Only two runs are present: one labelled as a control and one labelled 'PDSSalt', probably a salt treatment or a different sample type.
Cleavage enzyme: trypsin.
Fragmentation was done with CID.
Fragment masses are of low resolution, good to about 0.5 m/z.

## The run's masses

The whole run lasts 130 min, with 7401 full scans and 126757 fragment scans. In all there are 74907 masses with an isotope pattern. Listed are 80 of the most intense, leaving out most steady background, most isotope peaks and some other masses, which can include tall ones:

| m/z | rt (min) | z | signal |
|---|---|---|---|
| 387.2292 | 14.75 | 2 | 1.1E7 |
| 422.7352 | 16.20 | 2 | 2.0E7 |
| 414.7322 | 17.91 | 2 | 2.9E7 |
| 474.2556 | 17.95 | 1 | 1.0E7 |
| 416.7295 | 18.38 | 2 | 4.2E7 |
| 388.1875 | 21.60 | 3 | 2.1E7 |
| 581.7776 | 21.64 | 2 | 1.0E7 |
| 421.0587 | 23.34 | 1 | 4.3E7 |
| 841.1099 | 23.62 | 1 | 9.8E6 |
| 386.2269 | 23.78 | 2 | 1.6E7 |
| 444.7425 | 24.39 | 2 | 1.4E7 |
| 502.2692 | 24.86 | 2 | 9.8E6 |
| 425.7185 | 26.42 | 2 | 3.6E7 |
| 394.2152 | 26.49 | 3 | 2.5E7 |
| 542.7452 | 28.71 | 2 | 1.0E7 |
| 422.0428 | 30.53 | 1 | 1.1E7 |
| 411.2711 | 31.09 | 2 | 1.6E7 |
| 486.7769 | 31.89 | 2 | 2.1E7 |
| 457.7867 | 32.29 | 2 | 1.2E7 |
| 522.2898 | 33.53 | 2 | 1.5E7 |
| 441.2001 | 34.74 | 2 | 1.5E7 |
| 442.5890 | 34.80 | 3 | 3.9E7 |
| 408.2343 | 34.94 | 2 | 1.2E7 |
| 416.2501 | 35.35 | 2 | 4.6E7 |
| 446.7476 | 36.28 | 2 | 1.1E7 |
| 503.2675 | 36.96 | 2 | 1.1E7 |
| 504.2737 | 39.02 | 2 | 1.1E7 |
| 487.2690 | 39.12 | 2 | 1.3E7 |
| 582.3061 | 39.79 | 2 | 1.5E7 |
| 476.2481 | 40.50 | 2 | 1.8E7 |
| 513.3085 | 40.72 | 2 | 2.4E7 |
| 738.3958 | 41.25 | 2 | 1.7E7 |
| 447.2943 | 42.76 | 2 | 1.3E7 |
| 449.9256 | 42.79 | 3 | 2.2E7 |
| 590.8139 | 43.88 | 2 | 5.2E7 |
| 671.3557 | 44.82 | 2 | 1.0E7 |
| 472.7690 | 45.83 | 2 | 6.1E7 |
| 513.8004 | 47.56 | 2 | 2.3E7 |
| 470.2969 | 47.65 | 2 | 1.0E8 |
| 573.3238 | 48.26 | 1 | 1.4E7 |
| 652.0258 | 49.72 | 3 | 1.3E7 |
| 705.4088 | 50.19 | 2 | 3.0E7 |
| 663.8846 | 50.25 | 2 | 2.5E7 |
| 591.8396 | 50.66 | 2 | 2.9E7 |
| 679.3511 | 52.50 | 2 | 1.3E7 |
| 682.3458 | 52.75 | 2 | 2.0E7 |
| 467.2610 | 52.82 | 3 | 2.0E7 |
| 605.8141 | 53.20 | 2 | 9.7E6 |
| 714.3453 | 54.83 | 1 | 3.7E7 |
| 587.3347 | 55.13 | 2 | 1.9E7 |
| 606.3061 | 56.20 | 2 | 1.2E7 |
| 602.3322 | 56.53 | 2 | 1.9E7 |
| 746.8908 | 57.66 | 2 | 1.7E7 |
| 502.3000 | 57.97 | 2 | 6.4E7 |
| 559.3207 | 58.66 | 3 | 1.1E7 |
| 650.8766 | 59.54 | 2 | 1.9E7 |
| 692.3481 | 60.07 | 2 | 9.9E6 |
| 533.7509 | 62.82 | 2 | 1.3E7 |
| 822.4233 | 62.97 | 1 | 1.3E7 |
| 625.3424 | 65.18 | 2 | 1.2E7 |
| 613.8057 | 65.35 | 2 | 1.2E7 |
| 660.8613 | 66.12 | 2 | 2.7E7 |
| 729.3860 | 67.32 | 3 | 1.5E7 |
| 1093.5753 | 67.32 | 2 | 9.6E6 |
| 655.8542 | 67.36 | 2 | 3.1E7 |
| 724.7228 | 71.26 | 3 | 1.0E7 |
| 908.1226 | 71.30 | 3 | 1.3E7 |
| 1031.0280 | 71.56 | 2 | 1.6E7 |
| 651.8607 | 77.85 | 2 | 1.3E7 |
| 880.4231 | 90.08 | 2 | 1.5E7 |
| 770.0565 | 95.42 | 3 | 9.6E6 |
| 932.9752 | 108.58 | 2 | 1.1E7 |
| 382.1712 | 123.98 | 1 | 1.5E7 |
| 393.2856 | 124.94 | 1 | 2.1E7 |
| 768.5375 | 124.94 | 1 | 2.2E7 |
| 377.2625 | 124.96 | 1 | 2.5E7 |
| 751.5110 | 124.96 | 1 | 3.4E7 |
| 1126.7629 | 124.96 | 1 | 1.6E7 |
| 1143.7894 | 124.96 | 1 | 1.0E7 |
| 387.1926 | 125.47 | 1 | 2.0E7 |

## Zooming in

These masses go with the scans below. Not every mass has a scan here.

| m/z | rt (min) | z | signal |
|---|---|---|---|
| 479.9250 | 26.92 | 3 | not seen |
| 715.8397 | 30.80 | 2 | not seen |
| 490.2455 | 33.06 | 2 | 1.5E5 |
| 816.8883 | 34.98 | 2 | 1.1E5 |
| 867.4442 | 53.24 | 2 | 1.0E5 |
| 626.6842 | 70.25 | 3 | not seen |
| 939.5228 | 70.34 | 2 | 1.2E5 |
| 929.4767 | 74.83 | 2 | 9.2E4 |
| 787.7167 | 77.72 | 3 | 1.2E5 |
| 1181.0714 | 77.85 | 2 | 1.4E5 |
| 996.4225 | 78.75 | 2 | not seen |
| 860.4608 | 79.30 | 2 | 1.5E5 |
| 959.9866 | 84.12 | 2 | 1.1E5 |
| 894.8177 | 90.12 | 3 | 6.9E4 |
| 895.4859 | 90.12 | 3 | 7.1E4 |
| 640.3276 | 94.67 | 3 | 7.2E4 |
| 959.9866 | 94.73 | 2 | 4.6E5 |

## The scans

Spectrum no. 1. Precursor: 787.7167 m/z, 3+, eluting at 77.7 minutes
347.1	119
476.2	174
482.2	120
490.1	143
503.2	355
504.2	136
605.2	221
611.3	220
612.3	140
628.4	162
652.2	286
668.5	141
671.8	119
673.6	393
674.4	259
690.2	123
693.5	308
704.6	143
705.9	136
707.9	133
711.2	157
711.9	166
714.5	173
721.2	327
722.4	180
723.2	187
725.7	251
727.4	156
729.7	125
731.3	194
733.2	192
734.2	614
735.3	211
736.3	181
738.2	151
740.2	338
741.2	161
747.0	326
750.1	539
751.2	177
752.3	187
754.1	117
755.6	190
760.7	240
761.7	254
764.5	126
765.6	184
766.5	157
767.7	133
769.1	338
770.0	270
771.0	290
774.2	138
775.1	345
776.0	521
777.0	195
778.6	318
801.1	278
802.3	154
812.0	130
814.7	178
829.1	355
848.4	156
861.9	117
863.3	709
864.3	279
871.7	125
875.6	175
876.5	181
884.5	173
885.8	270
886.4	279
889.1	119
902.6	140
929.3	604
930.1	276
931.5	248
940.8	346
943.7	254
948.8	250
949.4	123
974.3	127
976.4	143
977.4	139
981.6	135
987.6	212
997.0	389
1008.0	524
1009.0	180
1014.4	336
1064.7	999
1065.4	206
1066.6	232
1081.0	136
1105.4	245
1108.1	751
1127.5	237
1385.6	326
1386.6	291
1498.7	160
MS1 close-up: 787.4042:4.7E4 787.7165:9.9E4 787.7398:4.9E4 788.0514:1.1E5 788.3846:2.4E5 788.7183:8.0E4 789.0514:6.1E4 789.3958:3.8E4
Shortlist: {"GVIVLEEC(cam)NLEEIEEEELSK": "99%"}
Identified fragments:
347.1,y3
476.2,y4
482.2,b5
605.2,y5
611.3,b6
693.5,b12++
731.3,y12++
734.2,y6
735.3,y6 13C
750.1,b13++
863.3,y7
864.3,y7 13C
940.8,y15++
976.4,y8
997.0,y16++
1008.0,b17++
1014.4,b9
1064.7,b18++
1105.4,y9
1108.1,b19++
1127.5,b10
1385.6,b12
1386.6,b12 13C
1498.7,b13

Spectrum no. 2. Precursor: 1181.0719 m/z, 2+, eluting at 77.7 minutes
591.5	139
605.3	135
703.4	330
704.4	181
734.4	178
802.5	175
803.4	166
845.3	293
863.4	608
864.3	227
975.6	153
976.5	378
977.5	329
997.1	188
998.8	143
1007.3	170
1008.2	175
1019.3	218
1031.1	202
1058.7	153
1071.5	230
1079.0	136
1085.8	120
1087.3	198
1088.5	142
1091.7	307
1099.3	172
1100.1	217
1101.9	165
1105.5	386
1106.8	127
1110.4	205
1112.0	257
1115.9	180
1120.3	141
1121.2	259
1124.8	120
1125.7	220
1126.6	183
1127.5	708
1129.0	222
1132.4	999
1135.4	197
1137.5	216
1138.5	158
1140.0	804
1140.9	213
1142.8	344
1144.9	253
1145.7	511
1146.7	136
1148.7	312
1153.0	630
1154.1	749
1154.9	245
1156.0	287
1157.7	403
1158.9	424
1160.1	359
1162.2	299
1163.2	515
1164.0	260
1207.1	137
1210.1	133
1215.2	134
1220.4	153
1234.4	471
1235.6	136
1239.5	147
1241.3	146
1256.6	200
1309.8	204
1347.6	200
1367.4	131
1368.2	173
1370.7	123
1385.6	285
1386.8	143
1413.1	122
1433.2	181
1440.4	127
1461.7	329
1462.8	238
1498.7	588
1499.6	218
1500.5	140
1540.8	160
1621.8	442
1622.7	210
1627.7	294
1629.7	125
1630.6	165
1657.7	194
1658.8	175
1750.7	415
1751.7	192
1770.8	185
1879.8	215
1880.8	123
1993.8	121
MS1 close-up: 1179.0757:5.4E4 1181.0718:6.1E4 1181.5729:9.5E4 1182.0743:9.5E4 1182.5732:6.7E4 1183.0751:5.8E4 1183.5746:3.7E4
Same neutral mass as scan 1, at another charge and at about the same time. The peaks in common include scan 1's b12, b13, y5, y6, y7, y8, y9 and y16++.
Shortlist: {"GVIVLEEC(cam)NLEEIEEEELSK": "99%"}
Identified fragments:
605.3,y5
734.4,y6
845.3,y7-H2O
863.4,y7
864.3,y7 13C
976.5,y8
997.1,y16++
1105.5,y9
1110.4,b10-NH3
1127.5,b10
1153.0,y19++
1234.4,y10
1239.5,b11-NH3
1256.6,b11
1347.6,y11
1385.6,b12
1386.8,b12 13C
1461.7,y12
1462.8,y12 13C
1498.7,b13
1499.6,b13 13C
1621.8,y13
1622.7,y13 13C
1627.7,b14
1750.7,y14
1751.7,y14 13C
1879.8,y15
1880.8,y15 13C

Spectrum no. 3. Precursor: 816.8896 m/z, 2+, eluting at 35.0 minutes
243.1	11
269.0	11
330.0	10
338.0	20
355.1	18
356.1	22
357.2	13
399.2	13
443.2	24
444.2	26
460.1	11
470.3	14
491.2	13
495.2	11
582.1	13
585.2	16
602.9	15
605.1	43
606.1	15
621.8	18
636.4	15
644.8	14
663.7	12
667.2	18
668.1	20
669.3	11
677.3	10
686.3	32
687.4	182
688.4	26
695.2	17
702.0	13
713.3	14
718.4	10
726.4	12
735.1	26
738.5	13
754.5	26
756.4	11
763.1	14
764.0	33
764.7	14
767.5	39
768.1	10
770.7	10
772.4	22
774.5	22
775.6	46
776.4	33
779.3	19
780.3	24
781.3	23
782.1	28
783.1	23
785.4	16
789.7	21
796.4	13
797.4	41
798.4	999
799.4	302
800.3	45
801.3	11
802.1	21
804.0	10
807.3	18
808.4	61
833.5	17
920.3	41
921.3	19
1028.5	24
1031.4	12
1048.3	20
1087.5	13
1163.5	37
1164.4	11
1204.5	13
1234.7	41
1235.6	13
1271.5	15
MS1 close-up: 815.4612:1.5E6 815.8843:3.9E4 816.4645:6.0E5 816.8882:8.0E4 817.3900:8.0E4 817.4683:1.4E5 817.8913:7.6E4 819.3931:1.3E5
Shortlist: {"ADIVADQSDINEQSK": "90%"}
Identified fragments:
605.1,y5
606.1,y5 13C
800.3,b8
801.3,b8 13C
920.3,y8
921.3,y8 13C
1028.5,b10
1163.5,y10
1164.4,y10 13C
1234.7,y11
1235.6,y11 13C

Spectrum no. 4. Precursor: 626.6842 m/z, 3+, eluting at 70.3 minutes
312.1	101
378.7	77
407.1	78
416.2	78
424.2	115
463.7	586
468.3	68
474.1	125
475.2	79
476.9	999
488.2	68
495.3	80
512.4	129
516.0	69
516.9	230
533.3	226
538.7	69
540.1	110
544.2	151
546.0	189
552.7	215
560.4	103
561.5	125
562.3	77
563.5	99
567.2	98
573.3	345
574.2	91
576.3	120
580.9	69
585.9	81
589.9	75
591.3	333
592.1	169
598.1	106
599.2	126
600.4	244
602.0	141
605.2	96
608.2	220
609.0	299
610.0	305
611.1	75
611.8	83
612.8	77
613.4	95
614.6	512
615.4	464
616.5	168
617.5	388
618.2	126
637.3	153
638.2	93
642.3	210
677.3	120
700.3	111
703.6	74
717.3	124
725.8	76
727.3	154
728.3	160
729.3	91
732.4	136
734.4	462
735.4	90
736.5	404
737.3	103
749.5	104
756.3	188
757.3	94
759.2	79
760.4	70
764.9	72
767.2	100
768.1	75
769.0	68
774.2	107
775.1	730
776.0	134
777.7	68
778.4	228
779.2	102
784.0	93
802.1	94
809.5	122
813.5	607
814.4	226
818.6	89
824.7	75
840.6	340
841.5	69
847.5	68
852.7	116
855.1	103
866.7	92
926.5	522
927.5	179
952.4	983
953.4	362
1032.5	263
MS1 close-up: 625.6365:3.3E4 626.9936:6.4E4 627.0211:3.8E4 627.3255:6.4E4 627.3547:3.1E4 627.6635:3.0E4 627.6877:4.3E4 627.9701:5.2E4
Shortlist: {"VVLVEC(cam)ILPVNPEATPK": "99%"}
Identified fragments:
312.1,b3
378.7,y7++
416.2,y4
463.7,b8++
476.9,y9++
512.4,b9++ or a5
533.3,y10++
589.9,y11++
610.0,b11-H2O++
642.3,y6
700.3,b6
734.4,y13++
756.3,y7
757.3,y7 13C
784.0,y14++
813.5,b7
814.4,b7 13C
840.6,y15++
866.7,b16++
926.5,b8
927.5,b8 13C
952.4,y9
953.4,y9 13C

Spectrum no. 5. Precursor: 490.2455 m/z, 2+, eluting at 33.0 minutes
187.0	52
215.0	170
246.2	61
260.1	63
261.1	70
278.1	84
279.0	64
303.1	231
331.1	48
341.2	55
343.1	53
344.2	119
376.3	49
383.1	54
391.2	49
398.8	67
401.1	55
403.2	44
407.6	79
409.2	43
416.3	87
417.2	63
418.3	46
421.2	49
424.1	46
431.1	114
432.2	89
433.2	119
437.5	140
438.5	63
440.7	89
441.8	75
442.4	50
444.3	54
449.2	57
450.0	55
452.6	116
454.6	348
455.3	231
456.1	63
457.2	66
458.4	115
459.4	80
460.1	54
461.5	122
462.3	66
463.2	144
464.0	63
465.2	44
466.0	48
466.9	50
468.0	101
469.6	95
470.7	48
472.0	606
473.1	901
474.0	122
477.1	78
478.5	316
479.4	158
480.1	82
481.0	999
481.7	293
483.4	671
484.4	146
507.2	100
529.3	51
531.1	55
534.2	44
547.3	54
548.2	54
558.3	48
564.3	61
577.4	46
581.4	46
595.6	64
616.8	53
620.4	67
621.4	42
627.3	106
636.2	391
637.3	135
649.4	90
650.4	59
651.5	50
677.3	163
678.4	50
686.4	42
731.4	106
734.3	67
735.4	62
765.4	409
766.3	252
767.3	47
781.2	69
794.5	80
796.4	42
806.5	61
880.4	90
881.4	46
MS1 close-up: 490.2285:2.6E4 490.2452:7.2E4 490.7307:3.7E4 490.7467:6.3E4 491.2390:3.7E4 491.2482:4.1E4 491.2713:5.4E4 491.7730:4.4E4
Shortlist: {"VDEYGLGAR": "99%"}
Identified fragments:
187.0,a2
215.0,b2
246.2,y2
303.1,y3
344.2,b3
416.3,y4
440.7,y8++
473.1,y5
474.0,y5 13C
481.0,parent-H2O++
507.2,b4
636.2,y6
637.3,y6 13C
677.3,b6
678.4,b6 13C
734.3,b7
765.4,y7
766.3,y7 13C
880.4,y8
881.4,y8 13C

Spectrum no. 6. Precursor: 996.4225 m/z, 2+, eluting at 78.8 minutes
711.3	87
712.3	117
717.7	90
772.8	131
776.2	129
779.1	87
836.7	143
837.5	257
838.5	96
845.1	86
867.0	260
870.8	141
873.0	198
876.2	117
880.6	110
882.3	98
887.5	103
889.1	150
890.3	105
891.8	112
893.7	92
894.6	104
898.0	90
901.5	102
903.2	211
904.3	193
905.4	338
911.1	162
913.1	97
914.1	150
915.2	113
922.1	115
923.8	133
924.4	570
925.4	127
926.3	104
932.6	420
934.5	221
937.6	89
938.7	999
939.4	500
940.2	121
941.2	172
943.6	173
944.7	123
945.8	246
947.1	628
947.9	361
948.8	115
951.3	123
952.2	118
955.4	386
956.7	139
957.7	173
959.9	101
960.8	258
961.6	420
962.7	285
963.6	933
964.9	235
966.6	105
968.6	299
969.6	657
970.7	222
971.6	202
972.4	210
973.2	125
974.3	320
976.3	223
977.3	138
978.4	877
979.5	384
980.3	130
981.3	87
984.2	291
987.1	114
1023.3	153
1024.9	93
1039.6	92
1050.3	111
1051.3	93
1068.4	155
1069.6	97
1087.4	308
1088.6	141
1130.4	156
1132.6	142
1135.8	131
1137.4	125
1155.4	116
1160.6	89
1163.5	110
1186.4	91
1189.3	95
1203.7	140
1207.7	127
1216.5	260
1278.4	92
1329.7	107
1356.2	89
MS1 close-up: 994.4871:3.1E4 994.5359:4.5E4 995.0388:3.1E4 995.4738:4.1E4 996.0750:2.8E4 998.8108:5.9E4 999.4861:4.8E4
Shortlist: {"DDDDSDIEYSPFFGIEK": "90%"}
Identified fragments:
776.2,b7
837.5,y7
838.5,y7 13C
905.4,b8
924.4,y8
925.4,y8 13C
1050.3,b9-H2O
1051.3,b9-H2O 13C
1068.4,b9
1087.4,y9
1155.4,b10
1216.5,y10
1329.7,y11

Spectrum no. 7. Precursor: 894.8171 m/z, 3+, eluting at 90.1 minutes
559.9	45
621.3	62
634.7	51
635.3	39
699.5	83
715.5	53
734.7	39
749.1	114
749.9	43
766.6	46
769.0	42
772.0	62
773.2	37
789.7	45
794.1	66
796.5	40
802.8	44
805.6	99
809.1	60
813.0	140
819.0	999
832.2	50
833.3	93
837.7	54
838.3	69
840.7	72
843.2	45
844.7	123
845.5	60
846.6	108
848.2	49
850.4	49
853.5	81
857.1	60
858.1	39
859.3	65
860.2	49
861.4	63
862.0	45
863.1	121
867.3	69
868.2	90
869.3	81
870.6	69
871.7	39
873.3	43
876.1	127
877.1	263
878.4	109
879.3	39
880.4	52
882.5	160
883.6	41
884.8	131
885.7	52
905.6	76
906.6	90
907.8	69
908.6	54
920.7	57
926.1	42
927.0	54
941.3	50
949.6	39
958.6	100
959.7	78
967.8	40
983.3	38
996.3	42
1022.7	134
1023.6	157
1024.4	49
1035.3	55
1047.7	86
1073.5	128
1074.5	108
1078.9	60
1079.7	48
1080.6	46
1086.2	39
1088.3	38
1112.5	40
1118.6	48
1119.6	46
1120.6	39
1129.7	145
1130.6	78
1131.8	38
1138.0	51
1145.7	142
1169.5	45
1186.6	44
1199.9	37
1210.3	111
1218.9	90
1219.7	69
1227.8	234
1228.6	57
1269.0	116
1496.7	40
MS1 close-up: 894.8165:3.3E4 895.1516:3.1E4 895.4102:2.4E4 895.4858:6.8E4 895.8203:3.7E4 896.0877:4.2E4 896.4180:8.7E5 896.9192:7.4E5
Shortlist: {"DLPVTIYESELHVIDGGPQLIFVK": "99%"}
Identified fragments:
699.5,b12++
749.1,b13++
805.6,b14++
819.0,y22+++
833.3,y15++
844.7,y7
845.5,y7 13C
863.1,b15++
882.5,b16-H2O++
958.6,y9
959.7,y9 13C
1022.7,y18++
1023.6,b19-H2O++
1073.5,y10
1074.5,y10 13C
1129.7,y20++
1145.7,b21++
1186.6,y11
1210.3,b22-H2O++
1218.9,b22++ or y22-H2O++
1227.8,y22++
1269.0,b23++
1496.7,b13

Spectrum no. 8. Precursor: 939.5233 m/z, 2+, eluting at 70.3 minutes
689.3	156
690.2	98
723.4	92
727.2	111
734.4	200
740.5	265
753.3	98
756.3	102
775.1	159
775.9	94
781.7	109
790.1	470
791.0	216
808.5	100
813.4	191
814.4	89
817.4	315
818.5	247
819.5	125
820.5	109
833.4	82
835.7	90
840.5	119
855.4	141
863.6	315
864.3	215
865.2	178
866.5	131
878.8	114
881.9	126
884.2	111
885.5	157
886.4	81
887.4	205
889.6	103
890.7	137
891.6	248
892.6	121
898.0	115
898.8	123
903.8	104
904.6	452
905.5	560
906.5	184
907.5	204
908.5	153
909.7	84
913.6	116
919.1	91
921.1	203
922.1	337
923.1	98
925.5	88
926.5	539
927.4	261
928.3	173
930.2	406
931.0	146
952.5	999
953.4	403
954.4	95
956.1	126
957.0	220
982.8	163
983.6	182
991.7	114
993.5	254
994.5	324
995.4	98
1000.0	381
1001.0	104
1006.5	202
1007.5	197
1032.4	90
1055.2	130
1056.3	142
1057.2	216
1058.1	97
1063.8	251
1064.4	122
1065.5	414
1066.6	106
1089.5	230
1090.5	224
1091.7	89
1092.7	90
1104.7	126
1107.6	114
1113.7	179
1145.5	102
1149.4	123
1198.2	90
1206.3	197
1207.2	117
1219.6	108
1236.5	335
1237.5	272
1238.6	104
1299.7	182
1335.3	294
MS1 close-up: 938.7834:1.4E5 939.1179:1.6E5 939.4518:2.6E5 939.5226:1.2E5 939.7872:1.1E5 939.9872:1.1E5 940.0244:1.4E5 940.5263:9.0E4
Same neutral mass as scan 4, in a different charge state and at about the same time. Recurring here: that scan's b7, b8, y7 and y9.
Shortlist: {"VVLVEC(cam)ILPVNPEATPK": "99%"}
Identified fragments:
756.3,y7
813.4,b7
814.4,b7 13C
855.4,y8
926.5,b8
927.4,b8 13C
930.2,parent-H2O++
952.5,y9
953.4,y9 13C
1065.5,y10
1066.6,y10 13C
1236.5,b11
1237.5,b11 13C

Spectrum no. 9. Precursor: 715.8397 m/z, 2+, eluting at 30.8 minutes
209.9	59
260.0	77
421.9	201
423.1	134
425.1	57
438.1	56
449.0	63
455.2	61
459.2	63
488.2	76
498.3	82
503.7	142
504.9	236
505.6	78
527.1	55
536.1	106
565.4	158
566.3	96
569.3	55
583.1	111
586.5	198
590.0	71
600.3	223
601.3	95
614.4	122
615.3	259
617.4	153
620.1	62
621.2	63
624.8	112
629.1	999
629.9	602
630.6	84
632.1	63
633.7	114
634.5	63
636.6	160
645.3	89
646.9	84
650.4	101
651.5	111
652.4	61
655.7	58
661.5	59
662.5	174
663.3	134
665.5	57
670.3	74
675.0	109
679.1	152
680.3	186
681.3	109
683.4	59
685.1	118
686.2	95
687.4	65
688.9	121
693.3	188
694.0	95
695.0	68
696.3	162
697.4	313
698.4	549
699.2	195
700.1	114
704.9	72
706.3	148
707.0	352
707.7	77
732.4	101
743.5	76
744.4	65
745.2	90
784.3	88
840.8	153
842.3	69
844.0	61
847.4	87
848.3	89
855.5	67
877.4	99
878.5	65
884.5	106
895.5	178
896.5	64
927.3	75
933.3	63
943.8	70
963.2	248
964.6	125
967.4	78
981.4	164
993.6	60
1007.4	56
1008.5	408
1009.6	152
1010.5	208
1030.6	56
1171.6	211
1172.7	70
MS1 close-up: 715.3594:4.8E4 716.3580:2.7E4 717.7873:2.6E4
Shortlist: {"MQYLYDEQGKR": "98%"}
Identified fragments:
260.0,b2
423.1,b3
488.2,y4
504.9,y8++
536.1,b4
586.5,y9++
600.3,y5-NH3
601.3,y5-NH3 13C
617.4,y5
629.1,b10++
650.4,y10++
707.0,parent-H2O++
732.4,y6
895.5,y7
896.5,y7 13C
1008.5,y8
1009.6,y8 13C
1171.6,y9
1172.7,y9 13C

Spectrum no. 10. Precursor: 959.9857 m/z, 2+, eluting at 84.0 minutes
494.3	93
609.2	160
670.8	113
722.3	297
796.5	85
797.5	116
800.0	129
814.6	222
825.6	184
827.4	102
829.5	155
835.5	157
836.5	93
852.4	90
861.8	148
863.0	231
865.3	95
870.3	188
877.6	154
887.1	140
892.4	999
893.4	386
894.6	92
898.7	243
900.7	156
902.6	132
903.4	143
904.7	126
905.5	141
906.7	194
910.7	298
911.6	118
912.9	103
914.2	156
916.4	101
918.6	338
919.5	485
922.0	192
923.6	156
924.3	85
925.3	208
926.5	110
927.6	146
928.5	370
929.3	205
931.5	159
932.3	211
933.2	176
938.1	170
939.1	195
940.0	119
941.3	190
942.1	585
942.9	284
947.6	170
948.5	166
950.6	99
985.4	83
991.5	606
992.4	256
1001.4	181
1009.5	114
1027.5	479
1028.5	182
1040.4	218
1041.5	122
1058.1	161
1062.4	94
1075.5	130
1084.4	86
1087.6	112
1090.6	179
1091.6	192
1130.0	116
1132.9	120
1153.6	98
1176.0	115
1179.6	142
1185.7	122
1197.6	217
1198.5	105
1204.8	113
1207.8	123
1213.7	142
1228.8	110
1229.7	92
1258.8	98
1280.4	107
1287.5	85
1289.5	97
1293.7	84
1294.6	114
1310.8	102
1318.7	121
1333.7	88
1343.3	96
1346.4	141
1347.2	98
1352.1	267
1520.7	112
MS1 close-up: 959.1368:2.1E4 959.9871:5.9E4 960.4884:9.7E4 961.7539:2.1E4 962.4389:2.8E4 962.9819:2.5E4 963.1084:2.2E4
Shortlist: {"GELVSDDLVVGIIDEAM(ox)K": "99%"}
Identified fragments:
494.3,y4
609.2,y5
722.3,y6
829.5,b8
835.5,y7
836.5,y7 13C
892.4,y8
893.4,y8 13C
928.5,b9
929.3,b9 13C
931.5,y17++
991.5,y9
992.4,y9 13C
1009.5,b10-H2O
1027.5,b10
1028.5,b10 13C
1090.6,y10
1179.6,b12-H2O
1197.6,b12
1198.5,b12 13C
1318.7,y12
1520.7,y14

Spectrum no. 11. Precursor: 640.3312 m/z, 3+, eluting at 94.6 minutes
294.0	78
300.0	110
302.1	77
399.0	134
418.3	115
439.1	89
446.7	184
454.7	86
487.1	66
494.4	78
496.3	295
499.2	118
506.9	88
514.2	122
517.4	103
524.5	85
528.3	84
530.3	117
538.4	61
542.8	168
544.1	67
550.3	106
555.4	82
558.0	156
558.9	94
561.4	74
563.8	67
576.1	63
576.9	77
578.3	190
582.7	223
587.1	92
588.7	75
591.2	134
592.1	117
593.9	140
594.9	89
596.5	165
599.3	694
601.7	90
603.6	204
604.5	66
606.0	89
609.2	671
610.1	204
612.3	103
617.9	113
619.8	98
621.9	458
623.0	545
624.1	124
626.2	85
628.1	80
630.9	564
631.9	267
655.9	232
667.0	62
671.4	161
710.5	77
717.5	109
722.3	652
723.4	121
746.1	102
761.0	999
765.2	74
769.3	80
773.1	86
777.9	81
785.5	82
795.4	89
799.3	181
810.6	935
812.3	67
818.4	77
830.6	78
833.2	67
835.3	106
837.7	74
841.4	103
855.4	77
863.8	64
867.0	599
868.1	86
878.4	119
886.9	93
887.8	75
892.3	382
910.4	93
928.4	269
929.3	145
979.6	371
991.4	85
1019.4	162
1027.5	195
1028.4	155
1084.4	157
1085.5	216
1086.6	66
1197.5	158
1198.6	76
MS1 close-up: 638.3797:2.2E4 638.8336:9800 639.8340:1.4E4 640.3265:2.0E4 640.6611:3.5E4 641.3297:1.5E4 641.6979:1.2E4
Same neutral mass as scan 10, at another charge, but 11 min later. Recurring here: that scan's b9, b10, b12, y5, y6, y7, y8 and y9.
Shortlist: {"GELVSDDLVVGIIDEAM(ox)K": "90%"}
Identified fragments:
294.0,y2
300.0,b3
418.3,y7++
446.7,y8++
496.3,y9++
514.2,b10++
542.8,b11++
591.2,y5-H2O
599.3,b12++
609.2,y5
610.1,y5 13C
655.9,b13++
717.5,y13++
722.3,y6
723.4,y6 13C
761.0,y14++
777.9,b15++
810.6,y15++
818.4,y7-NH3
835.3,y7
867.0,y16++
886.9,b17++
892.3,y8
910.4,b9-H2O
928.4,b9
929.3,b9 13C
991.4,y9
1027.5,b10
1028.4,b10 13C
1084.4,b11
1197.5,b12
1198.6,b12 13C

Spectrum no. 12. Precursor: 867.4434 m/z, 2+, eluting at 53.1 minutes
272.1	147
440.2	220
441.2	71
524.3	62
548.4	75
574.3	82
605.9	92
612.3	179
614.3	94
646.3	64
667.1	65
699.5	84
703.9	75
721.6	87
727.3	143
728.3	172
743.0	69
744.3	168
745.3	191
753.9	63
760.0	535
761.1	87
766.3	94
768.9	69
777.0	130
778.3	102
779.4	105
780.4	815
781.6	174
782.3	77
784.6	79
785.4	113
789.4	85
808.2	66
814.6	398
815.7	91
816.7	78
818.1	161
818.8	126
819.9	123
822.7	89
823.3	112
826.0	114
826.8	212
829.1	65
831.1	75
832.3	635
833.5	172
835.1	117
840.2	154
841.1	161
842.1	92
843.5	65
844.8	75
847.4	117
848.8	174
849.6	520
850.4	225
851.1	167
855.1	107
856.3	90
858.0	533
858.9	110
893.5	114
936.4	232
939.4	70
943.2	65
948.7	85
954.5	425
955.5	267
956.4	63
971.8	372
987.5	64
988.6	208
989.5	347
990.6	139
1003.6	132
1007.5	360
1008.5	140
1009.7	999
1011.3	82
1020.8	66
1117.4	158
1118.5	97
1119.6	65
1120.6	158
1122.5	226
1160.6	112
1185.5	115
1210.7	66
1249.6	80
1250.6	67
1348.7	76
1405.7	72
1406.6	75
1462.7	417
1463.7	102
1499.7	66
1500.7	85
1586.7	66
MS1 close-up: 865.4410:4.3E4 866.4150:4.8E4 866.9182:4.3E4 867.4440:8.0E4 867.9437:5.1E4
Shortlist: {"VGGGDVEIGGLPAPAGDPR": "99%"}
Identified fragments:
272.1,y2
612.3,y6
614.3,b7
727.3,b8
766.3,b9-H2O
780.4,y8
781.6,y8 13C
789.4,y17++
818.1,y18++
823.3,b10-H2O
858.0,parent-H2O++
893.5,y9
936.4,b11-H2O
954.5,b11
955.5,b11 13C
1007.5,y11
1008.5,y11 13C
1120.6,y12
1122.5,b13
1249.6,y13
1250.6,y13 13C
1348.7,y14
1462.7,b17
1463.7,y15

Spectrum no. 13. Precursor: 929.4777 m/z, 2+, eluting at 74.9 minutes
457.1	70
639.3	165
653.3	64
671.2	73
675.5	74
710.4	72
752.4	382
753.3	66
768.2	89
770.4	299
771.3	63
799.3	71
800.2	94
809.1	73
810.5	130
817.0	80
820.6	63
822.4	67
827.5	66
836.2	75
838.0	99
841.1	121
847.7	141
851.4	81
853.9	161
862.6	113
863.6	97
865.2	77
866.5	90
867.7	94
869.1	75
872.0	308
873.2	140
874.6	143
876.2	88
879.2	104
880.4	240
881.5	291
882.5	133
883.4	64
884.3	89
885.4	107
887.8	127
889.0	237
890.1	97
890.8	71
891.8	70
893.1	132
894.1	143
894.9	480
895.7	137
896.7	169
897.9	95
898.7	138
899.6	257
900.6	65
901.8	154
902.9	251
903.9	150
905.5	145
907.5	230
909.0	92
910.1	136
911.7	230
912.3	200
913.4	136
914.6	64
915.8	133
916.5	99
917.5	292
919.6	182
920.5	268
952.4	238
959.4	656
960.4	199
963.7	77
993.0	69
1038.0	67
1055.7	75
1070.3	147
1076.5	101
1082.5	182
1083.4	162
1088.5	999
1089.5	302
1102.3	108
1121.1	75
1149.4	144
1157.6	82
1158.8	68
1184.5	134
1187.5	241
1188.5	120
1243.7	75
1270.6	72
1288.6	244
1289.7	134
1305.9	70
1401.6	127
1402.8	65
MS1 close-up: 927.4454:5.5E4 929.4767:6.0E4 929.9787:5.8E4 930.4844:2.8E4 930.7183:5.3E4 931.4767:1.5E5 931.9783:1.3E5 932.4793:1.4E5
Shortlist: {"LDEVLTVEPDMIDGALK": "90%"}
Identified fragments:
457.1,b4
653.3,b6-H2O
671.2,b6
752.4,b7-H2O
753.3,b7-H2O 13C
770.4,b7
771.3,b7 13C
881.5,b8-H2O
882.5,b8-H2O 13C
899.6,b8
900.6,b8 13C
920.5,parent-H2O++
959.4,y9
960.4,y9 13C
1088.5,y10
1089.5,y10 13C
1187.5,y11
1188.5,y11 13C
1270.6,y12-H2O
1288.6,y12
1289.7,y12 13C
1401.6,y13
1402.8,y13 13C

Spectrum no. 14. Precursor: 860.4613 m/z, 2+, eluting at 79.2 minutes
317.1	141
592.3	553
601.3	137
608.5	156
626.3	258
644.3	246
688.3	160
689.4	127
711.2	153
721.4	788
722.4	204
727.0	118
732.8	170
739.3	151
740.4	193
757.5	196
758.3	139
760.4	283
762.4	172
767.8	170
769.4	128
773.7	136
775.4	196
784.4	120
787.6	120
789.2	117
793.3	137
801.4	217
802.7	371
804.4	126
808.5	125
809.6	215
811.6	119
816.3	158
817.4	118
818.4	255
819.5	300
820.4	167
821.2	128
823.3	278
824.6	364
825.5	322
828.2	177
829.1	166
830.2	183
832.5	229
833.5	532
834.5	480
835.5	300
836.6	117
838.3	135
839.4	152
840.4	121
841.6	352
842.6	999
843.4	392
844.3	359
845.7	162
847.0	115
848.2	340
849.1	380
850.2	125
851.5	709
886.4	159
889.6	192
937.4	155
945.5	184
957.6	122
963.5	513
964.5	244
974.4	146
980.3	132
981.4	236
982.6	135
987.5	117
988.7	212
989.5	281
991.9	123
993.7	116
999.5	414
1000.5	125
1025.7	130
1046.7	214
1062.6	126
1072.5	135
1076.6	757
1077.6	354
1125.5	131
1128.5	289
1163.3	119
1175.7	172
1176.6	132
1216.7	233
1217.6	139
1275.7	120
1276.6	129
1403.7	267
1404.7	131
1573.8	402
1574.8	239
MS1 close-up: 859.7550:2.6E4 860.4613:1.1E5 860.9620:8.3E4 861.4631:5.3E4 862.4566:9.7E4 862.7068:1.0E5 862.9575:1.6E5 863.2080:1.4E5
Shortlist: {"SLQDTVLELEFQGIK": "99%"}
Identified fragments:
317.1,y3
592.3,y5
626.3,b6-H2O
644.3,b6
721.4,y6
722.4,y6 13C
739.3,b7-H2O
740.4,b7-NH3
757.5,b7
760.4,y13++
851.5,parent-H2O++
886.4,b8
963.5,y8
964.5,y8 13C
981.4,b9-H2O
982.6,b9-H2O 13C
999.5,b9
1000.5,b9 13C
1076.6,y9
1077.6,y9 13C
1128.5,b10
1175.7,y10
1176.6,y10 13C
1275.7,b11
1276.6,y11
1403.7,b12
1404.7,b12 13C
1573.8,b14
1574.8,b14 13C

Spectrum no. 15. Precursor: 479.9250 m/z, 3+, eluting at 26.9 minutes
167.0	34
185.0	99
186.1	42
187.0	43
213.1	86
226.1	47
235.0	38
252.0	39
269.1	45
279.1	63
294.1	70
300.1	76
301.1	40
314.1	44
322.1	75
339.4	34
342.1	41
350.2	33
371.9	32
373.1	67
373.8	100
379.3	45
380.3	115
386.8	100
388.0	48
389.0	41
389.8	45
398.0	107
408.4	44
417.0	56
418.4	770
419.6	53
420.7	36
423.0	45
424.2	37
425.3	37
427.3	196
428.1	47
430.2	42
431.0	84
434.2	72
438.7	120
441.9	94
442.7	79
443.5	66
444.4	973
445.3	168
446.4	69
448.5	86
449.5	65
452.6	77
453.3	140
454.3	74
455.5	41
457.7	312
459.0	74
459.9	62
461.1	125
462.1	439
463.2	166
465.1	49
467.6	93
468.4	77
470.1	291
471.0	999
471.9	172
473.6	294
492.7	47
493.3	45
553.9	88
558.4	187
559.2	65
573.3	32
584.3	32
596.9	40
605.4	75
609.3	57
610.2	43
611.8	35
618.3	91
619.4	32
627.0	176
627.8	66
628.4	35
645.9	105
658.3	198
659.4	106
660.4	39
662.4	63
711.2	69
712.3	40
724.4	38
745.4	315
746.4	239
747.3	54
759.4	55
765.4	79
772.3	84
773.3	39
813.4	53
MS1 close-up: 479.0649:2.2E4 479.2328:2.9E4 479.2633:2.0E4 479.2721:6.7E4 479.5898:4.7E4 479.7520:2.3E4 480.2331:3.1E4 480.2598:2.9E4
Shortlist: {"IAHMPKPEASLDK selected as M+1": "99%"}
Identified fragments:
185.0,b2
322.1,b3
380.3,y7++
418.4,y11+++
431.0,b12+++
444.4,y8++
462.1,y4
463.2,y4 13C
473.6,parent-H2O+++
558.4,y10++
627.0,y11++
645.9,b12++
759.4,y7

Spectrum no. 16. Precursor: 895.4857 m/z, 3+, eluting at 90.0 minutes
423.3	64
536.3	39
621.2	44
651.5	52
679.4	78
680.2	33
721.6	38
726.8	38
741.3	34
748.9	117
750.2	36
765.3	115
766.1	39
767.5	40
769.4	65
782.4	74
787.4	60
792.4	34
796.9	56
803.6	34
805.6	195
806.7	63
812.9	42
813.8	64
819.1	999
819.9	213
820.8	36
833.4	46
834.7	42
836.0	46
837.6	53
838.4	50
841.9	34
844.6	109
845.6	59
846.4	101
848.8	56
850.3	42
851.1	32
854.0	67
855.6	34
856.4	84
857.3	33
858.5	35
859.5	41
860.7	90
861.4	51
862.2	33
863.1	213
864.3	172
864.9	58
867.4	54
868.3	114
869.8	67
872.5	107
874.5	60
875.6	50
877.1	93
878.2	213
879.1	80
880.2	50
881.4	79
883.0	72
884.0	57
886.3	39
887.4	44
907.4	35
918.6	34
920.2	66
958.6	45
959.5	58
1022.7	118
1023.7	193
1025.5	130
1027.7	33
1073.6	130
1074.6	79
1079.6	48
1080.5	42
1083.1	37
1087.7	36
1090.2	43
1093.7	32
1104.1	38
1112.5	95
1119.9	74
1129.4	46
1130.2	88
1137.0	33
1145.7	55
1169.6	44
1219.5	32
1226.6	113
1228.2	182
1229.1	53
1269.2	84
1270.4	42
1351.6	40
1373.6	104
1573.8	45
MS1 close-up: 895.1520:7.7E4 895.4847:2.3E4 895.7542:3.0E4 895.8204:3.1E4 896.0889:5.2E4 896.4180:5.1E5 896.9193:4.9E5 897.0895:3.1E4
Shortlist: {"DLPVTIYESELHVIDGGPQLIFVK selected as M+2": "40%", "DLPVTIYESELHVIDGGPQ(deam)LIFVK selected as M+1": "25%"}
A deamidated peptide is hard to tell from a heavier isotope of the unmodified one.
Identified fragments for the leading candidate:
748.9,b13++
805.6,b14++
819.1,y22+++
844.6,y7
845.6,y7 13C
863.1,b15++
958.6,y9
1022.7,y18++
1023.7,b19-H2O++
1073.6,y10
1074.6,y10 13C
1145.7,b21++

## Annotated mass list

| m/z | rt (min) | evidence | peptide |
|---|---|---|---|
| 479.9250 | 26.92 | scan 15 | IAHMPKPEASLDK selected as M+1 |
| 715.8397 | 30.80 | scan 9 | MQYLYDEQGKR |
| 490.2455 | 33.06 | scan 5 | VDEYGLGAR |
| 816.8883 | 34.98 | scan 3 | ADIVADQSDINEQSK |
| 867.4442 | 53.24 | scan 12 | VGGGDVEIGGLPAPAGDPR |
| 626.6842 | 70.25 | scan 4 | VVLVEC(cam)ILPVNPEATPK |
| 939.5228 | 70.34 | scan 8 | VVLVEC(cam)ILPVNPEATPK |
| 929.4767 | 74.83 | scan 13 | LDEVLTVEPDMIDGALK |
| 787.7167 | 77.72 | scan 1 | GVIVLEEC(cam)NLEEIEEEELSK |
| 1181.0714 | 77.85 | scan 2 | GVIVLEEC(cam)NLEEIEEEELSK |
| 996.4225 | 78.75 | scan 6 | DDDDSDIEYSPFFGIEK |
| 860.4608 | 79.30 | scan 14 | SLQDTVLELEFQGIK |
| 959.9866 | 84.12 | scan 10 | GELVSDDLVVGIIDEAM(ox)K |
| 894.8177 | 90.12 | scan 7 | DLPVTIYESELHVIDGGPQLIFVK |
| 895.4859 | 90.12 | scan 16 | DLPVTIYESELHVIDGGPQLIFVK selected as M+2 (only a guess) |
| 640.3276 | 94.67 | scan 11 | GELVSDDLVVGIIDEAM(ox)K |
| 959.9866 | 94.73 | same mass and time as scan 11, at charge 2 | GELVSDDLVVGIIDEAM(ox)K |